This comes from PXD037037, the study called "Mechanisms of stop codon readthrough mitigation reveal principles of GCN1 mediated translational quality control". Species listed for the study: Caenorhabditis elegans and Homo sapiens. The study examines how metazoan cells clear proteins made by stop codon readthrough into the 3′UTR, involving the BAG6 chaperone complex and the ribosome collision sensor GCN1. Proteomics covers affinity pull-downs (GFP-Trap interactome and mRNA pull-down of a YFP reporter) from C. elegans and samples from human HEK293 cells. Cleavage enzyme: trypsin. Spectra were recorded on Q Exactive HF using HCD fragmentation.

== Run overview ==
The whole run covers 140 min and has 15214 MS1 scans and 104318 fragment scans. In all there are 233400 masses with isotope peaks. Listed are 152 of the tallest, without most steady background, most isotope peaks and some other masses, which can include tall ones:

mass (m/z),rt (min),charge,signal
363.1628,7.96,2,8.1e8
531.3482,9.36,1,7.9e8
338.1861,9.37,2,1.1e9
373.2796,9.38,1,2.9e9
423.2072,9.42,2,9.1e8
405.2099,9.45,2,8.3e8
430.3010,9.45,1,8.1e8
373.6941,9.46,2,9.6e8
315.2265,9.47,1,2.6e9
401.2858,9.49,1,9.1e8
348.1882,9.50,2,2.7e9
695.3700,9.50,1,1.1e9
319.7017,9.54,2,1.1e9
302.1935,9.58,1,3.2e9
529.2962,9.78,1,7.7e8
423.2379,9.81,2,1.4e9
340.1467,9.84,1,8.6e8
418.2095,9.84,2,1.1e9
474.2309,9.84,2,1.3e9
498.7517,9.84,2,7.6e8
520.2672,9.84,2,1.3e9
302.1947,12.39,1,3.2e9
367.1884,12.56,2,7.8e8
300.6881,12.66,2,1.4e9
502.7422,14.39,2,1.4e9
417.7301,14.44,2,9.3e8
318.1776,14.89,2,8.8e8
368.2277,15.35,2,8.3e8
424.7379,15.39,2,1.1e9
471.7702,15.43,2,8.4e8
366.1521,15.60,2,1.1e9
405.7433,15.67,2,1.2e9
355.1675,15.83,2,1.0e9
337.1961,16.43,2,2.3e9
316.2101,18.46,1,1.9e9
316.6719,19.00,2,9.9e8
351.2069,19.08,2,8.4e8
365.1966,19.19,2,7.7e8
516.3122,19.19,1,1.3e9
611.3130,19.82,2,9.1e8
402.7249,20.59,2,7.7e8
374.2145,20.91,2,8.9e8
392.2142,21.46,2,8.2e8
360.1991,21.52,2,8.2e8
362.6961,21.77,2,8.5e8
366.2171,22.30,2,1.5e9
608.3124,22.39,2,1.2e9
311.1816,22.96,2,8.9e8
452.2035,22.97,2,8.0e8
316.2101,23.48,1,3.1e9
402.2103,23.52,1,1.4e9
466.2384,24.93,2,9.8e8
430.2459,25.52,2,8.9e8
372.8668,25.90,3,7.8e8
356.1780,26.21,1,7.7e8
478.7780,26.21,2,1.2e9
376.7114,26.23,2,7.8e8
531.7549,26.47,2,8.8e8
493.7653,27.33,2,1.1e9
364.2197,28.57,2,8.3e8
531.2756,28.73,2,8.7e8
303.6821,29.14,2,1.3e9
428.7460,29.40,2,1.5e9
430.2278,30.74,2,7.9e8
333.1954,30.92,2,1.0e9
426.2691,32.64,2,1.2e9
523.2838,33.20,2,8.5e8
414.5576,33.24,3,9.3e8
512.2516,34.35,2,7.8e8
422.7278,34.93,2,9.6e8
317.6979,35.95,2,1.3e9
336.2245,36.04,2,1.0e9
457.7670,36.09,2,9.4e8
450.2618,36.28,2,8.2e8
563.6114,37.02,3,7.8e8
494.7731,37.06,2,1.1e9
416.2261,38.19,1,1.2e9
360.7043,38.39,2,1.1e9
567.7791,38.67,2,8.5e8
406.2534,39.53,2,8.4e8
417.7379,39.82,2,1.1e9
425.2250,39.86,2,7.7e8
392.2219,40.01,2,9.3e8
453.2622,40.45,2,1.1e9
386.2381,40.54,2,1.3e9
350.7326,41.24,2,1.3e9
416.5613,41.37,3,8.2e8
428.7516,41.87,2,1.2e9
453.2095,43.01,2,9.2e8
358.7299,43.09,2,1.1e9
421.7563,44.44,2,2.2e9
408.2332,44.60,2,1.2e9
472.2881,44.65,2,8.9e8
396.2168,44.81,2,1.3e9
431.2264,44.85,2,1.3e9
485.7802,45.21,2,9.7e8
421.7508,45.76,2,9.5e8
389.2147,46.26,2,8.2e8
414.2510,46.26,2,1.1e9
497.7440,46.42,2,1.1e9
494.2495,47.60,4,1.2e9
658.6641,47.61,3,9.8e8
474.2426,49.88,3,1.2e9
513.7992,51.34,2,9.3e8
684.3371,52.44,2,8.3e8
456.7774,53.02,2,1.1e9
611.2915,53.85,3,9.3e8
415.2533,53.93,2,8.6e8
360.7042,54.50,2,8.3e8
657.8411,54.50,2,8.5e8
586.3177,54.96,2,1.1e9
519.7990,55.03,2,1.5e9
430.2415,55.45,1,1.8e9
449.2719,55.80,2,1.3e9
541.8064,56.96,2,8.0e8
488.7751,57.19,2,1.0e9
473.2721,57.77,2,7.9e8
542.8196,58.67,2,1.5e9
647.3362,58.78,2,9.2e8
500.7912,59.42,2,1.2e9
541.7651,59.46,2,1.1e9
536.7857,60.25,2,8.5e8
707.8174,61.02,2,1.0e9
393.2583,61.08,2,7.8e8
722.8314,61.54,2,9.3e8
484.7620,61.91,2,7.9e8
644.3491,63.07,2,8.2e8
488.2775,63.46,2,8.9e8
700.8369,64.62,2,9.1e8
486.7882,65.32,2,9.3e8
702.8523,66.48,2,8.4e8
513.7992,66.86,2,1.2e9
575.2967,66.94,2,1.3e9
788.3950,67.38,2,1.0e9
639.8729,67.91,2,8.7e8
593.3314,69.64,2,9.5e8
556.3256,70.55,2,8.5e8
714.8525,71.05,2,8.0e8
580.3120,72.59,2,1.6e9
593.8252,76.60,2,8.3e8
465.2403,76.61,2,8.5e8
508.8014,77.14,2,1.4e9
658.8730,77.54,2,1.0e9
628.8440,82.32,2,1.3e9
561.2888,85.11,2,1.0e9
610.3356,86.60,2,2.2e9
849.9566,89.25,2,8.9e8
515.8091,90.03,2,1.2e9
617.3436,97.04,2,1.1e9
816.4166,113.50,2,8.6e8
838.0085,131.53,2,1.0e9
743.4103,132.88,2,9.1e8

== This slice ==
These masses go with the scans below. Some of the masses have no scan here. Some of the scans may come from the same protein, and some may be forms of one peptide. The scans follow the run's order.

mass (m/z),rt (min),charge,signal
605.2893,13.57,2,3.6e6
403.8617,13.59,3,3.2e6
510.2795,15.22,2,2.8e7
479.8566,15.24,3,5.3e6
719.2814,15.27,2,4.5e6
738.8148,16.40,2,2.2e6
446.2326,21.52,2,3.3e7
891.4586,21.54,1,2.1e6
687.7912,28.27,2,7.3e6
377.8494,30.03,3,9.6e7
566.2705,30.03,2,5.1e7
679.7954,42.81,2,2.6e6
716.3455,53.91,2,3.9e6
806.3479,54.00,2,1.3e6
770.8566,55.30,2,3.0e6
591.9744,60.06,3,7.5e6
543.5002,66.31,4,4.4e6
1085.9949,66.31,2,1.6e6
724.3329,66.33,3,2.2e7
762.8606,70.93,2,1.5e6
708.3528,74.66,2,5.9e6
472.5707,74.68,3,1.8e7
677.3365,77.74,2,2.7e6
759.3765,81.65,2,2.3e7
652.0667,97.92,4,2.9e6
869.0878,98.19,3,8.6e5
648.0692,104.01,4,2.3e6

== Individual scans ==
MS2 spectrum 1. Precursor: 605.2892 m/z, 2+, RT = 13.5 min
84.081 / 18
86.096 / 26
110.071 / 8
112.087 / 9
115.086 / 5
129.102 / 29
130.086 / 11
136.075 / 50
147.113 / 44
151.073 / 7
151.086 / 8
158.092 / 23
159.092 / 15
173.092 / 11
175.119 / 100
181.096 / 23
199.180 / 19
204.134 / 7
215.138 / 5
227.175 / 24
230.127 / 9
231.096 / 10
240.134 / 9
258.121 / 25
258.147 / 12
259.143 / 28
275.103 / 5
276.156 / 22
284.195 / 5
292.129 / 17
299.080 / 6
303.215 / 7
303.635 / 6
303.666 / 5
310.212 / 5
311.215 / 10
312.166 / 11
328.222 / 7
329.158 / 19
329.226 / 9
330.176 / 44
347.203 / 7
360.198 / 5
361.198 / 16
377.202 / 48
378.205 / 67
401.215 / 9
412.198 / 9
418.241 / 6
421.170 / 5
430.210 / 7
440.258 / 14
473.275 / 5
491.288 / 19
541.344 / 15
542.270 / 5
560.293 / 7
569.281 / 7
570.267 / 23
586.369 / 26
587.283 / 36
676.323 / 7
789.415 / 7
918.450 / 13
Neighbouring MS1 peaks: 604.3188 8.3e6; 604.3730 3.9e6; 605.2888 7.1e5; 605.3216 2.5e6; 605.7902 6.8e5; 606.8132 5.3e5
Shortlist:
1) YQEIEEDRK, 99%
Fragment assignments: imm K-NH3 84.081 | imm L/I 86.096 | imm R-NH3 112.087 | y1-H2O 129.102 | y1-NH3 130.086 | imm Y 136.075 | y1 147.113 | b2-NH3 275.103 | b2 292.129 | y2 303.215 | y3-NH3 401.215 | y3 418.241 | b3 421.170 | y5 676.323 | y6 789.415 | y7 918.450

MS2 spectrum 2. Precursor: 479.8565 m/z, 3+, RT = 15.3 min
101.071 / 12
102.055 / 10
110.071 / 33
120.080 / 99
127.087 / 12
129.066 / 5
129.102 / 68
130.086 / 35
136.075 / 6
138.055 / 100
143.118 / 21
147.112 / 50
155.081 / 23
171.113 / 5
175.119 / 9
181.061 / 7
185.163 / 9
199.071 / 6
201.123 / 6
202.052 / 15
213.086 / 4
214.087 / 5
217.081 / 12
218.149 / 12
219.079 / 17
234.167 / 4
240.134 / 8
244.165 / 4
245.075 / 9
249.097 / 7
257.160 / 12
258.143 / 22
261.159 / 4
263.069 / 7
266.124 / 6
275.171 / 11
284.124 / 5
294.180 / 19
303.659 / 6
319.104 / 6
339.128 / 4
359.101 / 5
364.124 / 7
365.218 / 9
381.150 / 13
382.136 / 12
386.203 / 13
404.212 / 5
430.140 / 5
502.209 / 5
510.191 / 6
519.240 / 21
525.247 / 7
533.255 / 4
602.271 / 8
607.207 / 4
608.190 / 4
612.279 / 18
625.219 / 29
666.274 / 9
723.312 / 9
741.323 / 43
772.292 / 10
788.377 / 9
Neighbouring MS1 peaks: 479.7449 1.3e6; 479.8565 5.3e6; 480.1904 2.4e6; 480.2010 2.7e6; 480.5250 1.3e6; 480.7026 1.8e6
Shortlist:
1) DEHQDFM(+15.99)DEQK, 99%
Fragment assignments: imm Q 101.071 | imm E 102.055 | imm H 110.071 | imm F 120.080 | y1-H2O 129.102 | y1-NH3 130.086 | y1 147.112 | a2 217.081 | b2 245.075 | y2-H2O 257.160 | y2-NH3 258.143 | int(M(+15.99)D) 263.069 | int(HQ) 266.124 | y2 275.171 | b3-H2O 364.124 | int(HQD) 381.150 | b3 382.136 | y3-H2O 386.203 | y3 404.212 | y4-NH3 502.209 | b4 510.191 | y4 519.240 | b5-H2O 607.207 | b5-NH3 608.190 | b5 625.219 | y5 666.274 | b6 772.292
Looks chimeric with: AM(+15.99)ESC(+57.02)AFK (2+), giving b2 219.079 | y2 294.180 | y3 365.218 | y4 525.247 | y5 612.279 | y6 741.323

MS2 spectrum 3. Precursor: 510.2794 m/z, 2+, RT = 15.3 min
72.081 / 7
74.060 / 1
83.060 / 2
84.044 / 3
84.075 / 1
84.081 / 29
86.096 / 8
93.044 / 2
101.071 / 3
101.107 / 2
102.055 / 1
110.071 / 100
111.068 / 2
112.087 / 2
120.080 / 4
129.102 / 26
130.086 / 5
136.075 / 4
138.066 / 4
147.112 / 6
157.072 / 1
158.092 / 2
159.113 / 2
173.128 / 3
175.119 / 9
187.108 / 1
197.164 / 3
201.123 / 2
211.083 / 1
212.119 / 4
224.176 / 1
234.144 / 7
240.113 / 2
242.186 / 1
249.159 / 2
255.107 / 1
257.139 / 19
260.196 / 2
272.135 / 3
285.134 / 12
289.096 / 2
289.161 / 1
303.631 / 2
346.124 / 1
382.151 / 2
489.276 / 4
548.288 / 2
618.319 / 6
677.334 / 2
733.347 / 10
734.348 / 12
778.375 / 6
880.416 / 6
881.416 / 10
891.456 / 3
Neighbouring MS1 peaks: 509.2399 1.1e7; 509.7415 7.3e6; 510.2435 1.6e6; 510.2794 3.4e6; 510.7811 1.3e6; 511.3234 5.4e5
Shortlist:
1) KLTEC(+57.02)QLK, 90%
Fragment assignments: imm T 74.060 | imm E-H2O 84.044 | imm K-NH3 84.081 | imm L/I 86.096 | imm Q 101.071 | a1 101.107 | imm E 102.055 | y1-H2O 129.102 | y1-NH3 130.086 | y1 147.112 | b2-H2O 224.176 | b2 242.186 | y2 260.196 | y4 548.288 | y5 677.334 | y6 778.375 | y7 891.456
Looks chimeric with: HFDETVNR (2+), giving y1 175.119 | b2 285.134 | y2 289.161 | y4 489.276 | y5 618.319 | y6 733.347 | y7 880.416

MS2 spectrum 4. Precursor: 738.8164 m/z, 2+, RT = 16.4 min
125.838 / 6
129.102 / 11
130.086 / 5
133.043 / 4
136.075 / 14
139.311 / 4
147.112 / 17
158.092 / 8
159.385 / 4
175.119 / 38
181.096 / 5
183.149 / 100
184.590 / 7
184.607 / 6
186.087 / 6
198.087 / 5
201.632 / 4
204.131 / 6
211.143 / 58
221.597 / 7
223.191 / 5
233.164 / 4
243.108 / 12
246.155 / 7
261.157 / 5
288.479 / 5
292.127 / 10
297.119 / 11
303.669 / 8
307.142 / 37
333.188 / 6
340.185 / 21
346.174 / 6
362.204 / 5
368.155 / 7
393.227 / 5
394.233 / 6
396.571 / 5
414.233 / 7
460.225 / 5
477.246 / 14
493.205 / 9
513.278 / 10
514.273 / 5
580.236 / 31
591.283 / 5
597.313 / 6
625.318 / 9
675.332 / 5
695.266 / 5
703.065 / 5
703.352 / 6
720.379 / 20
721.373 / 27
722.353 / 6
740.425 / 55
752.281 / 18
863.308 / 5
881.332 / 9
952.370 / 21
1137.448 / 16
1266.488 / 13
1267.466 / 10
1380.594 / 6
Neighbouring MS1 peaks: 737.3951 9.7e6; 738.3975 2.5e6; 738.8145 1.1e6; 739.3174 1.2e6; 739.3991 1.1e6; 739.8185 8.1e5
Shortlist:
1) PLEGQAEGDSGEC(+57.02)K, 99%
Fragment assignments: y1-H2O 129.102 | y1-NH3 130.086 | imm C(cam) 133.043 | y1 147.112 | int(GQ-CO) 158.092 | a2 183.149 | int(GQ) 186.087 | b2 211.143 | y2 307.142 | b3 340.185 | y4 493.205 | y5 580.236 | y6 695.266 | y7 752.281 | y8-H2O 863.308 | y8 881.332 | y9 952.370 | y11 1137.448 | y12 1266.488

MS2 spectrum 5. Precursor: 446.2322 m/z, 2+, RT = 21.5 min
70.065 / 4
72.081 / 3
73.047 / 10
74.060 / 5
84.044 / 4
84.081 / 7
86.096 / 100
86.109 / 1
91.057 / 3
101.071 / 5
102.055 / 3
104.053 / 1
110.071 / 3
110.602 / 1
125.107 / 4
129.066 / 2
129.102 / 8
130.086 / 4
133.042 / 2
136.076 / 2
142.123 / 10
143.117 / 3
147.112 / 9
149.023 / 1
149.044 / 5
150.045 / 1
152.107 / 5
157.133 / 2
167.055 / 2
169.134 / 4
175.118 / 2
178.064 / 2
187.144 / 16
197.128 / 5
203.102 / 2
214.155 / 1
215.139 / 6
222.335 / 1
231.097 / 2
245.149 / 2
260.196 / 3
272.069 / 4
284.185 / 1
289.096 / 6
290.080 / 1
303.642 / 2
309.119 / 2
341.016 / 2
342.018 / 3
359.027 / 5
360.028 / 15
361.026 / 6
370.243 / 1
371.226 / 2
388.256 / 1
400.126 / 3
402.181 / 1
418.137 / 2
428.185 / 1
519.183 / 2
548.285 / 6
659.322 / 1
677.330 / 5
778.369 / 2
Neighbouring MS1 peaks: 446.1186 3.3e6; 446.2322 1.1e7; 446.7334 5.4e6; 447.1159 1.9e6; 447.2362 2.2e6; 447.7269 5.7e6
Relative to scan 3, this peptide measures about 128.09 Da lighter. Shared peaks include scan 3's y1, y2, y4, y5 and y6.
Shortlist:
1) LTEC(+57.02)QLK, 99%
Fragment assignments: imm T 74.060 | imm E-H2O 84.044 | imm K-NH3 84.081 | imm L/I 86.096 | imm Q 101.071 | imm E 102.055 | y1-H2O 129.102 | y1-NH3 130.086 | imm C(cam) 133.042 | y1 147.112 | a2 187.144 | b2-H2O 197.128 | int(TE-CO) 203.102 | b2 215.139 | int(TE) 231.097 | y2 260.196 | int(EC(+57.02)-H2O) 272.069 | int(C(+57.02)Q) 289.096 | int(EC(+57.02)) 290.080 | y3-H2O 370.243 | y3-NH3 371.226 | y3 388.256 | int(EC(+57.02)Q-H2O) 400.126 | int(C(+57.02)QL) 402.181 | int(EC(+57.02)Q) 418.137 | int(TEC(+57.02)Q) 519.183 | y4 548.285 | y5-H2O 659.322 | y5 677.330 | y6 778.369

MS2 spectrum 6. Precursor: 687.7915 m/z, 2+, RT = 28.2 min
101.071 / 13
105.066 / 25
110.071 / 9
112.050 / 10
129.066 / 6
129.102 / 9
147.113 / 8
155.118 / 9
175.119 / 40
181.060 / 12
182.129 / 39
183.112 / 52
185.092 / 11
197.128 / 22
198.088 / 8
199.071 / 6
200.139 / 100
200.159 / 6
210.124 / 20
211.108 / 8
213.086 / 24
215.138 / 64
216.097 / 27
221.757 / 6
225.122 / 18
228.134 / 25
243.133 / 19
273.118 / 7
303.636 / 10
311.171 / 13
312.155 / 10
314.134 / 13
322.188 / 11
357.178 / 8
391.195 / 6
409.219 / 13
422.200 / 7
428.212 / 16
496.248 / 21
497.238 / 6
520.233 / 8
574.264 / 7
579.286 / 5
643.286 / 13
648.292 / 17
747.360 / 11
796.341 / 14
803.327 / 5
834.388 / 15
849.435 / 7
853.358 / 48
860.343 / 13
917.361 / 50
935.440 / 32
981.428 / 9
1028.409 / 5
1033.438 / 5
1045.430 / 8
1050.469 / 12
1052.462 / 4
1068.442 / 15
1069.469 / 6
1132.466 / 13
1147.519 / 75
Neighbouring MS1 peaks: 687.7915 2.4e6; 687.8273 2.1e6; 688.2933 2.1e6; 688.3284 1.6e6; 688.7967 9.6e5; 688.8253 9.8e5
Shortlist:
1) ELSQGGC(+57.02)M(+15.99)SSFR, 99%
Fragment assignments: imm Q 101.071 | y1 175.119 | a2 215.138 | b2-H2O 225.122 | b2 243.133 | int(SQG) 273.118 | b3-H2O 312.155 | y2 322.188 | y3 409.219 | y4 496.248 | b5-H2O 497.238 | y5-CH4SO 579.286 | y5 643.286 | y7-CH4SO 796.341 | y6 803.327 | y8-CH4SO 853.358 | y7 860.343 | y8 917.361 | y9-CH4SO 981.428 | y9-NH3 1028.409 | y9 1045.430 | y10 1132.466

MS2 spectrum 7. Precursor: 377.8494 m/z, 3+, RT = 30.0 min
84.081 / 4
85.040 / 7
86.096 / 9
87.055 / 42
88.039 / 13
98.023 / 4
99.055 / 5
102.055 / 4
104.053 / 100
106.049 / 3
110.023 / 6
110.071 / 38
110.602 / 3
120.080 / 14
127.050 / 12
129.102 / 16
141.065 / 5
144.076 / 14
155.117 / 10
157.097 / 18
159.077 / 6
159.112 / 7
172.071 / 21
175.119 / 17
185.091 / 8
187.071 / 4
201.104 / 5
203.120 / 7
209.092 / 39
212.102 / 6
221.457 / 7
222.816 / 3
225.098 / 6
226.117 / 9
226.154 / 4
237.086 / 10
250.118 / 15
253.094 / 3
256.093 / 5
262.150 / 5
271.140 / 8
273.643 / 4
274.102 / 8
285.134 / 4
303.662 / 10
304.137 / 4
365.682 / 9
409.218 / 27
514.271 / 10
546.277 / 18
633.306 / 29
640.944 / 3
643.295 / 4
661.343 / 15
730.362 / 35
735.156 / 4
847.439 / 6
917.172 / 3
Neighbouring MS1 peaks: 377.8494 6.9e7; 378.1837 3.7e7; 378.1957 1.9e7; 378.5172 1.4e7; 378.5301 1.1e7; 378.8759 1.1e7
Shortlist:
1) NGVMPSHFSR, 99%
Fragment assignments: a1 87.055 | imm M 104.053 | imm H 110.071 | imm F 120.080 | int(GV-CO) 129.102 | a2 144.076 | int(GV) 157.097 | b2 172.071 | y1 175.119 | int(PS) 185.091 | int(SH) 225.098 | y2 262.150 | b3 271.140 | y4++ 273.643 | int(HF) 285.134 | y6++ 365.682 | y3 409.218 | y4 546.277 | y5 633.306 | y6 730.362

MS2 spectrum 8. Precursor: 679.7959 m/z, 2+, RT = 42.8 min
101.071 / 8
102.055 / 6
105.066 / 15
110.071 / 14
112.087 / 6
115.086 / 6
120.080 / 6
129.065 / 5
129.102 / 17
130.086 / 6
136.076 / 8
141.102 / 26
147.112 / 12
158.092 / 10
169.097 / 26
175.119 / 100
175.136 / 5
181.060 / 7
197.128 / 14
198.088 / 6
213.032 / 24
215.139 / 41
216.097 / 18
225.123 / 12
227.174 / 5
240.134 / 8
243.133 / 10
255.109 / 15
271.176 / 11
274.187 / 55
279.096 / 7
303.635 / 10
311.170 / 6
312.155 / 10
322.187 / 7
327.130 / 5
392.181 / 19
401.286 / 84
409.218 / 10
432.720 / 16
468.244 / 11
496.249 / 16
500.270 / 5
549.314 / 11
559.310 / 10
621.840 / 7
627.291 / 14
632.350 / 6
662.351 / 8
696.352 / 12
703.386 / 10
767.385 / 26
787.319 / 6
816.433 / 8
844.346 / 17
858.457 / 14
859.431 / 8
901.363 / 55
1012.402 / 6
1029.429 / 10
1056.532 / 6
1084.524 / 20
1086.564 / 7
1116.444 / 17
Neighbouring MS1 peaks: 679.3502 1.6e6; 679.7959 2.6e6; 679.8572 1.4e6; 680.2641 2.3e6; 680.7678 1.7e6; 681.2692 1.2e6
Compared with scan 6, the neutral mass is about 15.99 Da lighter. Recurring here: scan 6's b2, y1, y2, y3 and y4. Shifted by that mass: that scan's y5 to 627.291, y6 to 787.319, y7 to 844.346, y8 to 901.363, y9 to 1029.429.
Shortlist:
1) ELSQGGC(+57.02)MSSFR, 99%
Fragment assignments: imm Q 101.071 | a1 102.055 | imm R-NH3 112.087 | imm F 120.080 | y1-NH3 158.092 | y1 175.119 | a2 215.139 | b2-H2O 225.123 | b2 243.133 | b3-H2O 312.155 | y2 322.187 | y3 409.218 | y4 496.249 | y5 627.291 | y6 787.319 | y7 844.346 | y8 901.363 | y9-NH3 1012.402 | y9 1029.429 | y10 1116.444

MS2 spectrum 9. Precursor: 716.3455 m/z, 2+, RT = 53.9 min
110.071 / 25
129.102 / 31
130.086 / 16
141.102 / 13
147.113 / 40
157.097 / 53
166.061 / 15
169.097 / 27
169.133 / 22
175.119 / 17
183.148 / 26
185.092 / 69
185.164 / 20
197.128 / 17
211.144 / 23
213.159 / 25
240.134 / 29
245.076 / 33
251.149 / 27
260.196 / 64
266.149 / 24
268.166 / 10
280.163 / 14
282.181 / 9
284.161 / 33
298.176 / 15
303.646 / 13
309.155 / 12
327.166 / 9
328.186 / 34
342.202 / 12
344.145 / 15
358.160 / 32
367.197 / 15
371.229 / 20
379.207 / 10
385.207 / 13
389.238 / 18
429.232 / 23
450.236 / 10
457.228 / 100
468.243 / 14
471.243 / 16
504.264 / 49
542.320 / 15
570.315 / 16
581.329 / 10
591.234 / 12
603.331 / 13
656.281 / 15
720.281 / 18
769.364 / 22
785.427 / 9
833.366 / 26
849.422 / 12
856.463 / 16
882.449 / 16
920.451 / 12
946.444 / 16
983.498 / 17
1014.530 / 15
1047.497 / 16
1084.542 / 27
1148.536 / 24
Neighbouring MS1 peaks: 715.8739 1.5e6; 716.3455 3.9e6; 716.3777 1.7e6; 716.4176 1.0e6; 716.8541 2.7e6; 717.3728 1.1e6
Shortlist:
1) SPVTTLLEC(+57.02)M(+15.99)HK, 90%
Fragment assignments: imm H 110.071 | y1-H2O 129.102 | y1-NH3 130.086 | y1 147.113 | a2 157.097 | b2 185.092 | b3-H2O 266.149 | int(PVT-H2O) 280.163 | b3 284.161 | int(PVT) 298.176 | b4-H2O 367.197 | b4 385.207 | b5-H2O 468.243 | b6-H2O 581.329 | y4 591.234 | y5-CH4SO 656.281 | y5 720.281 | y6-CH4SO 769.364 | y6 833.366 | y7-CH4SO 882.449 | y7 946.444 | b9-H2O 983.498 | y8 1047.497 | y9-CH4SO 1084.542 | b10 1148.536

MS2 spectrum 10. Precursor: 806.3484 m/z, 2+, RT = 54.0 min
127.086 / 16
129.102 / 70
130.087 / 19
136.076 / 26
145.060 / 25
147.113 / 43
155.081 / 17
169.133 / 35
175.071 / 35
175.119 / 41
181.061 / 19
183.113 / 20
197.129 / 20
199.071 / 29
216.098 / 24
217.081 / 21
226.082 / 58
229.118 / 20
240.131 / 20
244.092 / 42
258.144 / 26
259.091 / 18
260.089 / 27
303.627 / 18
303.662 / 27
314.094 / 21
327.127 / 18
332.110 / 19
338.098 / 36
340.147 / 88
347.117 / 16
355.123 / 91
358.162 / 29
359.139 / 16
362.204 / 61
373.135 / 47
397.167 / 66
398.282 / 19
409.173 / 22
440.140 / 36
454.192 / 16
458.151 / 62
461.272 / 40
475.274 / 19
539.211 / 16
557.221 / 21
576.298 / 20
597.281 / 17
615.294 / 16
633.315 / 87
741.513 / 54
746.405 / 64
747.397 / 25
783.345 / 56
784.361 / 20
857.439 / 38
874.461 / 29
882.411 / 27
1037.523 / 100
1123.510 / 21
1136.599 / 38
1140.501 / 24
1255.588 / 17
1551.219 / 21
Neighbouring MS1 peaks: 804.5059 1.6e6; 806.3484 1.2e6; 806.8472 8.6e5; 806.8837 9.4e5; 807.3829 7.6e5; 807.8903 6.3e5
Shortlist: no confident match
A peptide near this m/z would explain some peaks: SGDSEVYQLGDVSQK (2+), giving b2 145.060 | y1 147.113 | b3 260.089 | b4 347.117 | y3 362.204 | y4 461.272 | y5 576.298 | y7 746.405 | y8 874.461 | y9 1037.523 | y10 1136.599

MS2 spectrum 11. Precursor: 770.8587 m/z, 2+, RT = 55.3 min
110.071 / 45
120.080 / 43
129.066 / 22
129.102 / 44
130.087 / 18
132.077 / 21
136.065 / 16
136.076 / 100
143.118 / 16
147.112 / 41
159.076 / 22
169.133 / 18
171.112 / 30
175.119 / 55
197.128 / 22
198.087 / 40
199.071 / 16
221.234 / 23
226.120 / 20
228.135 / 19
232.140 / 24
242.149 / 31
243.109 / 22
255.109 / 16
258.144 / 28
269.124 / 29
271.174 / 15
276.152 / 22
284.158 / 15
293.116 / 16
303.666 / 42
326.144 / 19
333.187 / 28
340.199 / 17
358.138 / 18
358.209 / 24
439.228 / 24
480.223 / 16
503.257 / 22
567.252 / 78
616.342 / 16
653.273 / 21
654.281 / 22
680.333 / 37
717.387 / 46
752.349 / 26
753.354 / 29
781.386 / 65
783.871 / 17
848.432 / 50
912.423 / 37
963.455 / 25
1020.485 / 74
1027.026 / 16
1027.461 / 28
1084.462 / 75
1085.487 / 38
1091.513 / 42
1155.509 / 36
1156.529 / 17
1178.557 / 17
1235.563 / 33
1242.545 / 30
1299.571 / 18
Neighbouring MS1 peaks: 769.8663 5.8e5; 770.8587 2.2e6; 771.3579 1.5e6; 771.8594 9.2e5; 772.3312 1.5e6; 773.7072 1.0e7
Shortlist:
1) AGLGSAGDMTLSM(+15.99)TGR, 99%
Fragment assignments: b2 129.066 | y1 175.119 | int(GLG) 228.135 | y2 232.140 | b3 242.149 | int(LGS) 258.144 | y3 333.187 | b6-H2O 439.228 | y4 480.223 | y5-CH4SO 503.257 | y5 567.252 | y6-CH4SO 616.342 | y6 680.333 | y7-CH4SO 717.387 | y7 781.386 | y8-CH4SO 848.432 | y8 912.423 | y9-CH4SO 963.455 | y9 1027.461 | y11-CH4SO 1091.513 | y11 1155.509 | y13-CH4SO 1235.563 | y12 1242.545 | y13 1299.571

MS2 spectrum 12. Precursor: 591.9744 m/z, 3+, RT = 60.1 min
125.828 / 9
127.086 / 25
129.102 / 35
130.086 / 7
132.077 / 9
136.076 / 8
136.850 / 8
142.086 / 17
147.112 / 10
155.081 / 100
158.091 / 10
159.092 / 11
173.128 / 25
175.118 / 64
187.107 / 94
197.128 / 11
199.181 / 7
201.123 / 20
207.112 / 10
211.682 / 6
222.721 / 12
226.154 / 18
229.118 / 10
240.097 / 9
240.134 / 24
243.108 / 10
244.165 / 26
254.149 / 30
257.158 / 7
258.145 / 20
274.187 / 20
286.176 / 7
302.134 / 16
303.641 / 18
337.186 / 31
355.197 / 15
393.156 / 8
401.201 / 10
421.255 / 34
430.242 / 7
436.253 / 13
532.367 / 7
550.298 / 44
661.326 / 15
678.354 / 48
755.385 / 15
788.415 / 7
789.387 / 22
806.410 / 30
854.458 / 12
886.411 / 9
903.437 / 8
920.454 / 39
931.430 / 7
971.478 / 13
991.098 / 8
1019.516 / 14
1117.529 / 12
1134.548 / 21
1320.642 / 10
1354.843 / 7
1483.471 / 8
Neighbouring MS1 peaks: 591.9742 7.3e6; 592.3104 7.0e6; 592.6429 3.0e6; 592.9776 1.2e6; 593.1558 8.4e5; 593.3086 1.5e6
Shortlist:
1) PGVTVK(+58.01)DVNQQEFVR, 75%
Fragment assignments: a2 127.086 | b2 155.081 | y1-NH3 158.091 | int(VT-CO) 173.128 | y1 175.118 | int(VT) 201.123 | a3 226.154 | int(GVT-H2O) 240.134 | int(NQ) 243.108 | b3 254.149 | y2-NH3 257.158 | int(GVT) 258.145 | y2 274.187 | int(VK(+58.01)) 286.176 | int(K(+58.01)D) 302.134 | b4-H2O 337.186 | b4 355.197 | int(VK(+58.01)D) 401.201 | y3 421.255 | b5-H2O 436.253 | y4 550.298 | y5-NH3 661.326 | y5 678.354 | b7 755.385 | y6-NH3 789.387 | y6 806.410 | b8 854.458 | y7-NH3 903.437 | y7 920.454 | y8 1019.516 | y9-NH3 1117.529 | y9 1134.548 | y10 1320.642

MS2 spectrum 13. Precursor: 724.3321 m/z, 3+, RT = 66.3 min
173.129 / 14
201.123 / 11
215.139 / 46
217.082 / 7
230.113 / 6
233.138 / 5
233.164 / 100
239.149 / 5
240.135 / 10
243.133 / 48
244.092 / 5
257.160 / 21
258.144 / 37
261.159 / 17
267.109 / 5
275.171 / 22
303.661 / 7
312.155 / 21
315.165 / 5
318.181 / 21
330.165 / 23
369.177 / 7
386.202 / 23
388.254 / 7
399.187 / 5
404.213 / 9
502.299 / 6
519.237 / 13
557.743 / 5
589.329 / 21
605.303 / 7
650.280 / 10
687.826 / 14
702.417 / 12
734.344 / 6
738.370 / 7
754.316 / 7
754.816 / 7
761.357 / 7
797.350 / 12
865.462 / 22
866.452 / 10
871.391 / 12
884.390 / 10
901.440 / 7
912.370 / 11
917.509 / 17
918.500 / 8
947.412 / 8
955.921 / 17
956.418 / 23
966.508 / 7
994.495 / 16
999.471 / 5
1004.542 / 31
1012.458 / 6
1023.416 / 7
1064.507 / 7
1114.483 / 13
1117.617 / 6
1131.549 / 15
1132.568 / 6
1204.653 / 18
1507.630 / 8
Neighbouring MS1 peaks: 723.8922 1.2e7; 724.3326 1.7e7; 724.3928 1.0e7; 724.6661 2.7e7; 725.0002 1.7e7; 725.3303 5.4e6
Against scan 2, the neutral mass is about 733.43 Da heavier. Recurring here: scan 2's y2, y3 and y4.
Shortlist:
1) FLGLYRDEHQDFMDEQK, 99%
Fragment assignments: a2 233.164 | int(QD) 244.092 | y2-H2O 257.160 | y2-NH3 258.144 | b2 261.159 | int(EH) 267.109 | y2 275.171 | b3 318.181 | y3-H2O 386.202 | y3 404.213 | y4 519.237 | y5 650.280 | b11++ 687.826 | b12++ 761.357 | y6 797.350 | b7 865.462 | b14++ 884.390 | y7 912.370 | y15-NH3++ 947.412 | y15++ 955.921 | y15++ isotope 956.418 | a8 966.508 | b8 994.495 | y16++ 1012.458 | y8-NH3 1023.416 | b9 1131.549

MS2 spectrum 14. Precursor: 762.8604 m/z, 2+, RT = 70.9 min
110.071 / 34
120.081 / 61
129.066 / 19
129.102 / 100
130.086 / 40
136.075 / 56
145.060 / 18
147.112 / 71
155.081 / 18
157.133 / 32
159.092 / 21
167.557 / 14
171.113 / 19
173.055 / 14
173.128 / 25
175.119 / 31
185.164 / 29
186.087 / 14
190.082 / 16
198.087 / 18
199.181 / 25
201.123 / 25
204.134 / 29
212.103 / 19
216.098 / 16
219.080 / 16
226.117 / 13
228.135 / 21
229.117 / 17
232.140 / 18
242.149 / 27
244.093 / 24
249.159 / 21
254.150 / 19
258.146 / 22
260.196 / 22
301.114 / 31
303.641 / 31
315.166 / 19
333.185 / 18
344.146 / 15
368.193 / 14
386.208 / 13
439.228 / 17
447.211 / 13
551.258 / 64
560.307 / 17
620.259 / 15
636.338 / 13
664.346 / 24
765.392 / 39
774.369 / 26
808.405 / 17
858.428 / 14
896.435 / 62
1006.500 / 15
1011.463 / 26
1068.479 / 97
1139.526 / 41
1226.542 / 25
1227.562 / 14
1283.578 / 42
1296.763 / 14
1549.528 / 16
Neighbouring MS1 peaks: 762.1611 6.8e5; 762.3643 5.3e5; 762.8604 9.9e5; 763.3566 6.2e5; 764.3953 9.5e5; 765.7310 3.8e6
Compared with scan 11, this peptide measures about 16.00 Da lighter. Shared peaks include that scan's b2, b3, y1, y2 and y3. Moved by the same mass: scan 11's y5 to 551.258, y6 to 664.346, y7 to 765.392, y8 to 896.435, y9 to 1011.463.
Shortlist:
1) AGLGSAGDMTLSMTGR, 99%
Fragment assignments: b2 129.066 | y1 175.119 | int(GSA-H2O) 198.087 | int(GSA) 216.098 | int(GLG) 228.135 | y2 232.140 | b3 242.149 | int(AGD) 244.093 | int(LGS) 258.146 | int(GLGS) 315.166 | y3 333.185 | b5-H2O 368.193 | b5 386.208 | b6-H2O 439.228 | y5 551.258 | y6 664.346 | y7 765.392 | y8 896.435 | y9 1011.463 | y10 1068.479 | y11 1139.526 | y12 1226.542 | y13 1283.578

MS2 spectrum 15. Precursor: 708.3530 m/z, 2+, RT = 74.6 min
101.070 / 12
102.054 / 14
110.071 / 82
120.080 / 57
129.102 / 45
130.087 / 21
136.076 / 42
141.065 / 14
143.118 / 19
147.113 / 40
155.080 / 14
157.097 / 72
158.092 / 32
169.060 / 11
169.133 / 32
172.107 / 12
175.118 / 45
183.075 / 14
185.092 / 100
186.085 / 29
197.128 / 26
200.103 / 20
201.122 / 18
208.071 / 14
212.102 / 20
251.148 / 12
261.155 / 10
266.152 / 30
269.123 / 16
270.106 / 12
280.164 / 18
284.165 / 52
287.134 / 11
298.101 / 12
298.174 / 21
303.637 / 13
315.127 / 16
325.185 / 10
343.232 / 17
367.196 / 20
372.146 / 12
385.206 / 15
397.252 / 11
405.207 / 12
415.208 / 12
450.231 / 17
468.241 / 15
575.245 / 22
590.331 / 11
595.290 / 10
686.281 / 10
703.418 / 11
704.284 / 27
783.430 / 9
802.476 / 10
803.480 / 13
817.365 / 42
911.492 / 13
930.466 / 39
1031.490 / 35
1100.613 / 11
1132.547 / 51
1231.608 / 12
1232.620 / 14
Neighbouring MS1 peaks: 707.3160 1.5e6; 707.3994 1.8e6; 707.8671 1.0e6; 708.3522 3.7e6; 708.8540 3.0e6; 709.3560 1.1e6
Compared with scan 9, this peptide measures about 15.99 Da lighter. Recurring here: scan 9's b2, b3, b4 and y1. Shifted by that mass: scan 9's b10 to 1132.547, y4 to 575.245, y5 to 704.284, y6 to 817.365, y7 to 930.466.
Shortlist:
1) SPVTTLLEC(+57.02)MHK, 99%
Fragment assignments: imm E 102.054 | imm H 110.071 | y1-H2O 129.102 | y1-NH3 130.087 | y1 147.113 | a2 157.097 | int(PV-CO) 169.133 | b2 185.092 | int(PV) 197.128 | int(VT) 201.122 | b3-H2O 266.152 | int(PVT-H2O) 280.164 | b3 284.165 | int(PVT) 298.174 | b4-H2O 367.196 | b4 385.206 | y3 415.208 | b5-H2O 468.241 | y4 575.245 | y5-H2O 686.281 | y5 704.284 | y6 817.365 | y7 930.466 | y8 1031.490 | b10 1132.547 | y10 1231.608 | y10 isotope 1232.620

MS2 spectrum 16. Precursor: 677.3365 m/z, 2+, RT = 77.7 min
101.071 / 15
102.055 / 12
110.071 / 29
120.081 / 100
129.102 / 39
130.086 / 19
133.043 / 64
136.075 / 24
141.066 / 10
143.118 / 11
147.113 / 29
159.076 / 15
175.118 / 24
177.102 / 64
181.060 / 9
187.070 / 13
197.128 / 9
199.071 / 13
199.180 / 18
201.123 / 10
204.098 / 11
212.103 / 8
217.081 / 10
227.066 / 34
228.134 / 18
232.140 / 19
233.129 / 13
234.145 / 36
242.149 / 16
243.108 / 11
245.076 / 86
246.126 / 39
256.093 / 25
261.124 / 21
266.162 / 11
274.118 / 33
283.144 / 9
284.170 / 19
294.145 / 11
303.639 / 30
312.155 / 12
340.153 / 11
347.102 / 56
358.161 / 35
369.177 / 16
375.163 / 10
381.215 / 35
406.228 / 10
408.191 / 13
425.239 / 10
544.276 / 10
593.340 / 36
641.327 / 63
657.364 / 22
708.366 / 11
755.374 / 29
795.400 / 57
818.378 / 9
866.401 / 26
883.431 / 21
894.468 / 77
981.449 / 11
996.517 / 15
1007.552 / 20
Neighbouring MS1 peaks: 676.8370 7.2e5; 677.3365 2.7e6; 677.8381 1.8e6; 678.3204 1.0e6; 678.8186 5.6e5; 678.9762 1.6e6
Shortlist:
1) EDLLQNPYFSK, 99%
Fragment assignments: imm Q 101.071 | a1 102.055 | imm F 120.081 | y1-H2O 129.102 | y1-NH3 130.086 | imm Y 136.075 | y1 147.113 | a2 217.081 | b2-H2O 227.066 | y2 234.145 | b2 245.076 | b3-H2O 340.153 | b3 358.161 | y3 381.215 | int(PYF) 408.191 | y4 544.276 | y5 641.327 | y6 755.374 | y7-NH3 866.401 | y7 883.431 | y8 996.517

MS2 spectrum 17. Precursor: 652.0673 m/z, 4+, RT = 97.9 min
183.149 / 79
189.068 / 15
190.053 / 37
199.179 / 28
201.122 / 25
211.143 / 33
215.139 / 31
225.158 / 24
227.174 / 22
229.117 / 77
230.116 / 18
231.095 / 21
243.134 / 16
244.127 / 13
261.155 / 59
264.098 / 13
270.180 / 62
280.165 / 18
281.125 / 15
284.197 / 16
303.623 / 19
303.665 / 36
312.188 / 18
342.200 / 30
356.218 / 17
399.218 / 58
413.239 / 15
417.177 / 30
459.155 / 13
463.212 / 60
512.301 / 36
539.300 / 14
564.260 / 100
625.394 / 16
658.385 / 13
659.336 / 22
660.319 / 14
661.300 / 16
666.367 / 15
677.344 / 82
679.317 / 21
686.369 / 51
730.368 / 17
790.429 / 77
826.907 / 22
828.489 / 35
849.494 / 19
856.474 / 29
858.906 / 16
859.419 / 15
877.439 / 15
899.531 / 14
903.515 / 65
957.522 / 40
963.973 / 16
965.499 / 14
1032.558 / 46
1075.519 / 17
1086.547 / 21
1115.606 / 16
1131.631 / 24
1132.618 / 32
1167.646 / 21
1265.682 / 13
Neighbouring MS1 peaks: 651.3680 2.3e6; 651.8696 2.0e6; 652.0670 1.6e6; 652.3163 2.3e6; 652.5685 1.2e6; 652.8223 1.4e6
Shortlist:
1) MGFTELPLTGSTFHDQIAM(+15.99)LSHR, 90%
Fragment assignments: b2 189.068 | y6+++ 244.127 | y4 512.301 | y5 659.336 | b6-H2O 661.300 | y6-CH4SO 666.367 | b6 679.317 | y6 730.368 | y15++ 858.906 | y17++ 963.973 | y9 1086.547
Looks chimeric with: GIVELLLTSDNK (2+), giving y2 261.155 | b3 270.180 | y5 564.260 | b6 625.394 | y6 677.344 | y7 790.429 | y8 903.515 | y9 1032.558 | y10 1131.631

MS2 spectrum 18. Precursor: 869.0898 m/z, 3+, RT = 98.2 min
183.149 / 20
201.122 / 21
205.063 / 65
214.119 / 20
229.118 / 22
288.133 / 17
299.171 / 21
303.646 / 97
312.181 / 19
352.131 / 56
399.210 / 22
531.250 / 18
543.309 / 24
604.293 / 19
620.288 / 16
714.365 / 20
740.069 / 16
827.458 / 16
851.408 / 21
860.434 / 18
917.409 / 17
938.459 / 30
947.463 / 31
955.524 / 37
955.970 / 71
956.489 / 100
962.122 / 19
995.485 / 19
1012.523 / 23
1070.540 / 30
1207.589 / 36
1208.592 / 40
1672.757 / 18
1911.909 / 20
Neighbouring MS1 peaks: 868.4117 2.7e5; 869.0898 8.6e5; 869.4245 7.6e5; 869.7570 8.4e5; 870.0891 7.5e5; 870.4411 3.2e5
Shortlist:
1) M(+15.99)GFTELPLTGSTFHDQIAMLSHR, 99%
Fragment assignments: int(LS) 201.122 | b2 205.063 | b3-CH4SO 288.133 | y2 312.181 | b3 352.131 | y3 399.210 | y10++ 604.293 | y6 714.365 | y7 827.458 | y17-NH3++ 947.463 | y8 955.524 | y17++ 955.970 | y18++ 1012.523 | y9 1070.540 | y10 1207.589 | y10 isotope 1208.592

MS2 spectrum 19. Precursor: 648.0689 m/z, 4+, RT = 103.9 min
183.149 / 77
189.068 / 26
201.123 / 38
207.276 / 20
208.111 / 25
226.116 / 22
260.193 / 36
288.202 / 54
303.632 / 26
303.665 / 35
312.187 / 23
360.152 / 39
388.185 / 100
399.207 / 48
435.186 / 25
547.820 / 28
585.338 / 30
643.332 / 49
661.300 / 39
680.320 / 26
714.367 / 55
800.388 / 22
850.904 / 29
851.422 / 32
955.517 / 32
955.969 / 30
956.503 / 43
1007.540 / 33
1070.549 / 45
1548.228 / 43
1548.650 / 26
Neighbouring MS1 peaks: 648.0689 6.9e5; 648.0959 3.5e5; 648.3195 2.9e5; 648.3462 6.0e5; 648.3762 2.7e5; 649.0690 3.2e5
Compared with scan 17, the neutral mass is about 15.99 Da lighter. The peaks in common include that scan's b2. Moved by the same mass, divided by the ion's charge: scan 17's y5 to 643.332, y6 to 714.367, y9 to 1070.549, y15++ to 850.904, y17++ to 955.969.
Shortlist:
1) MGFTELPLTGSTFHDQIAMLSHR, 90%
Fragment assignments: b2 189.068 | int(PLT) 312.187 | y3 399.207 | int(GFTE) 435.186 | y5 643.332 | b6-H2O 661.300 | y6 714.367 | y14++ 800.388 | y15++ 850.904 | y8 955.517 | y17++ 955.969 | y9 1070.549

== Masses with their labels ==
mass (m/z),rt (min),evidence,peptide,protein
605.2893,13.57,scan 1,YQEIEEDRK,CCDC9
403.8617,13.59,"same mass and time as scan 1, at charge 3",YQEIEEDRK,CCDC9
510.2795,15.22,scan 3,KLTEC(+57.02)QLK,ADAR
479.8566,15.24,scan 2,DEHQDFM(+15.99)DEQK,MRPS33
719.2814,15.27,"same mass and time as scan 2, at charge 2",DEHQDFM(+15.99)DEQK,MRPS33
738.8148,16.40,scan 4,PLEGQAEGDSGEC(+57.02)K,NUP50
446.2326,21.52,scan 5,LTEC(+57.02)QLK,ADAR
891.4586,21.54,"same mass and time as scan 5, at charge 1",LTEC(+57.02)QLK,ADAR
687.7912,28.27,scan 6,ELSQGGC(+57.02)M(+15.99)SSFR,TMEM209
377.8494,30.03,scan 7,NGVMPSHFSR,RPS19
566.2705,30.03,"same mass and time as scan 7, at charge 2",NGVMPSHFSR,RPS19
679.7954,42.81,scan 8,ELSQGGC(+57.02)MSSFR,TMEM209
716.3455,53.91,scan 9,SPVTTLLEC(+57.02)M(+15.99)HK,ADAR
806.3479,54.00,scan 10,no label,-
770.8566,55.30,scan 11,AGLGSAGDMTLSM(+15.99)TGR,CCDC9
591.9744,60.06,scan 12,PGVTVK(+58.01)DVNQQEFVR (uncertain),"RPS19, if the peptide is right"
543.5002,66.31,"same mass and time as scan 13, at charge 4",FLGLYRDEHQDFMDEQK,MRPS33
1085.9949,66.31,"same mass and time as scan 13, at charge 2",FLGLYRDEHQDFMDEQK,MRPS33
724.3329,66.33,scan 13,FLGLYRDEHQDFMDEQK,MRPS33
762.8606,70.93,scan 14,AGLGSAGDMTLSMTGR,CCDC9
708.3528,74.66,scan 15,SPVTTLLEC(+57.02)MHK,ADAR
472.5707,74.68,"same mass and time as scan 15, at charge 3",SPVTTLLEC(+57.02)MHK,ADAR
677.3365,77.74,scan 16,EDLLQNPYFSK,HAUS4
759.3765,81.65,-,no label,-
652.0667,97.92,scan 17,MGFTELPLTGSTFHDQIAM(+15.99)LSHR,a variant or close relative of ADAR
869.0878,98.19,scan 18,M(+15.99)GFTELPLTGSTFHDQIAMLSHR,a variant or close relative of ADAR
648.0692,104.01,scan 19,MGFTELPLTGSTFHDQIAMLSHR,a variant or close relative of ADAR

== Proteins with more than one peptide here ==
- Scans 1, 11 and 14: 2 peptides of Coiled-coil domain-containing protein 9 (CCDC9, Q9Y3X0, Homo sapiens). These scans cover residues 35-43 and 244-259 of its 531 residues.
- Scans 2 and 13: 2 peptides of Small ribosomal subunit protein mS33 (MRPS33, Q9Y291, Homo sapiens). These scans cover residues 67-83 of its 106 residues.
- Scans 3, 5, 9, 15, 17, 18 and 19: 4 peptides of Double-stranded RNA-specific adenosine deaminase (ADAR, P55265, Homo sapiens) or of its close relatives.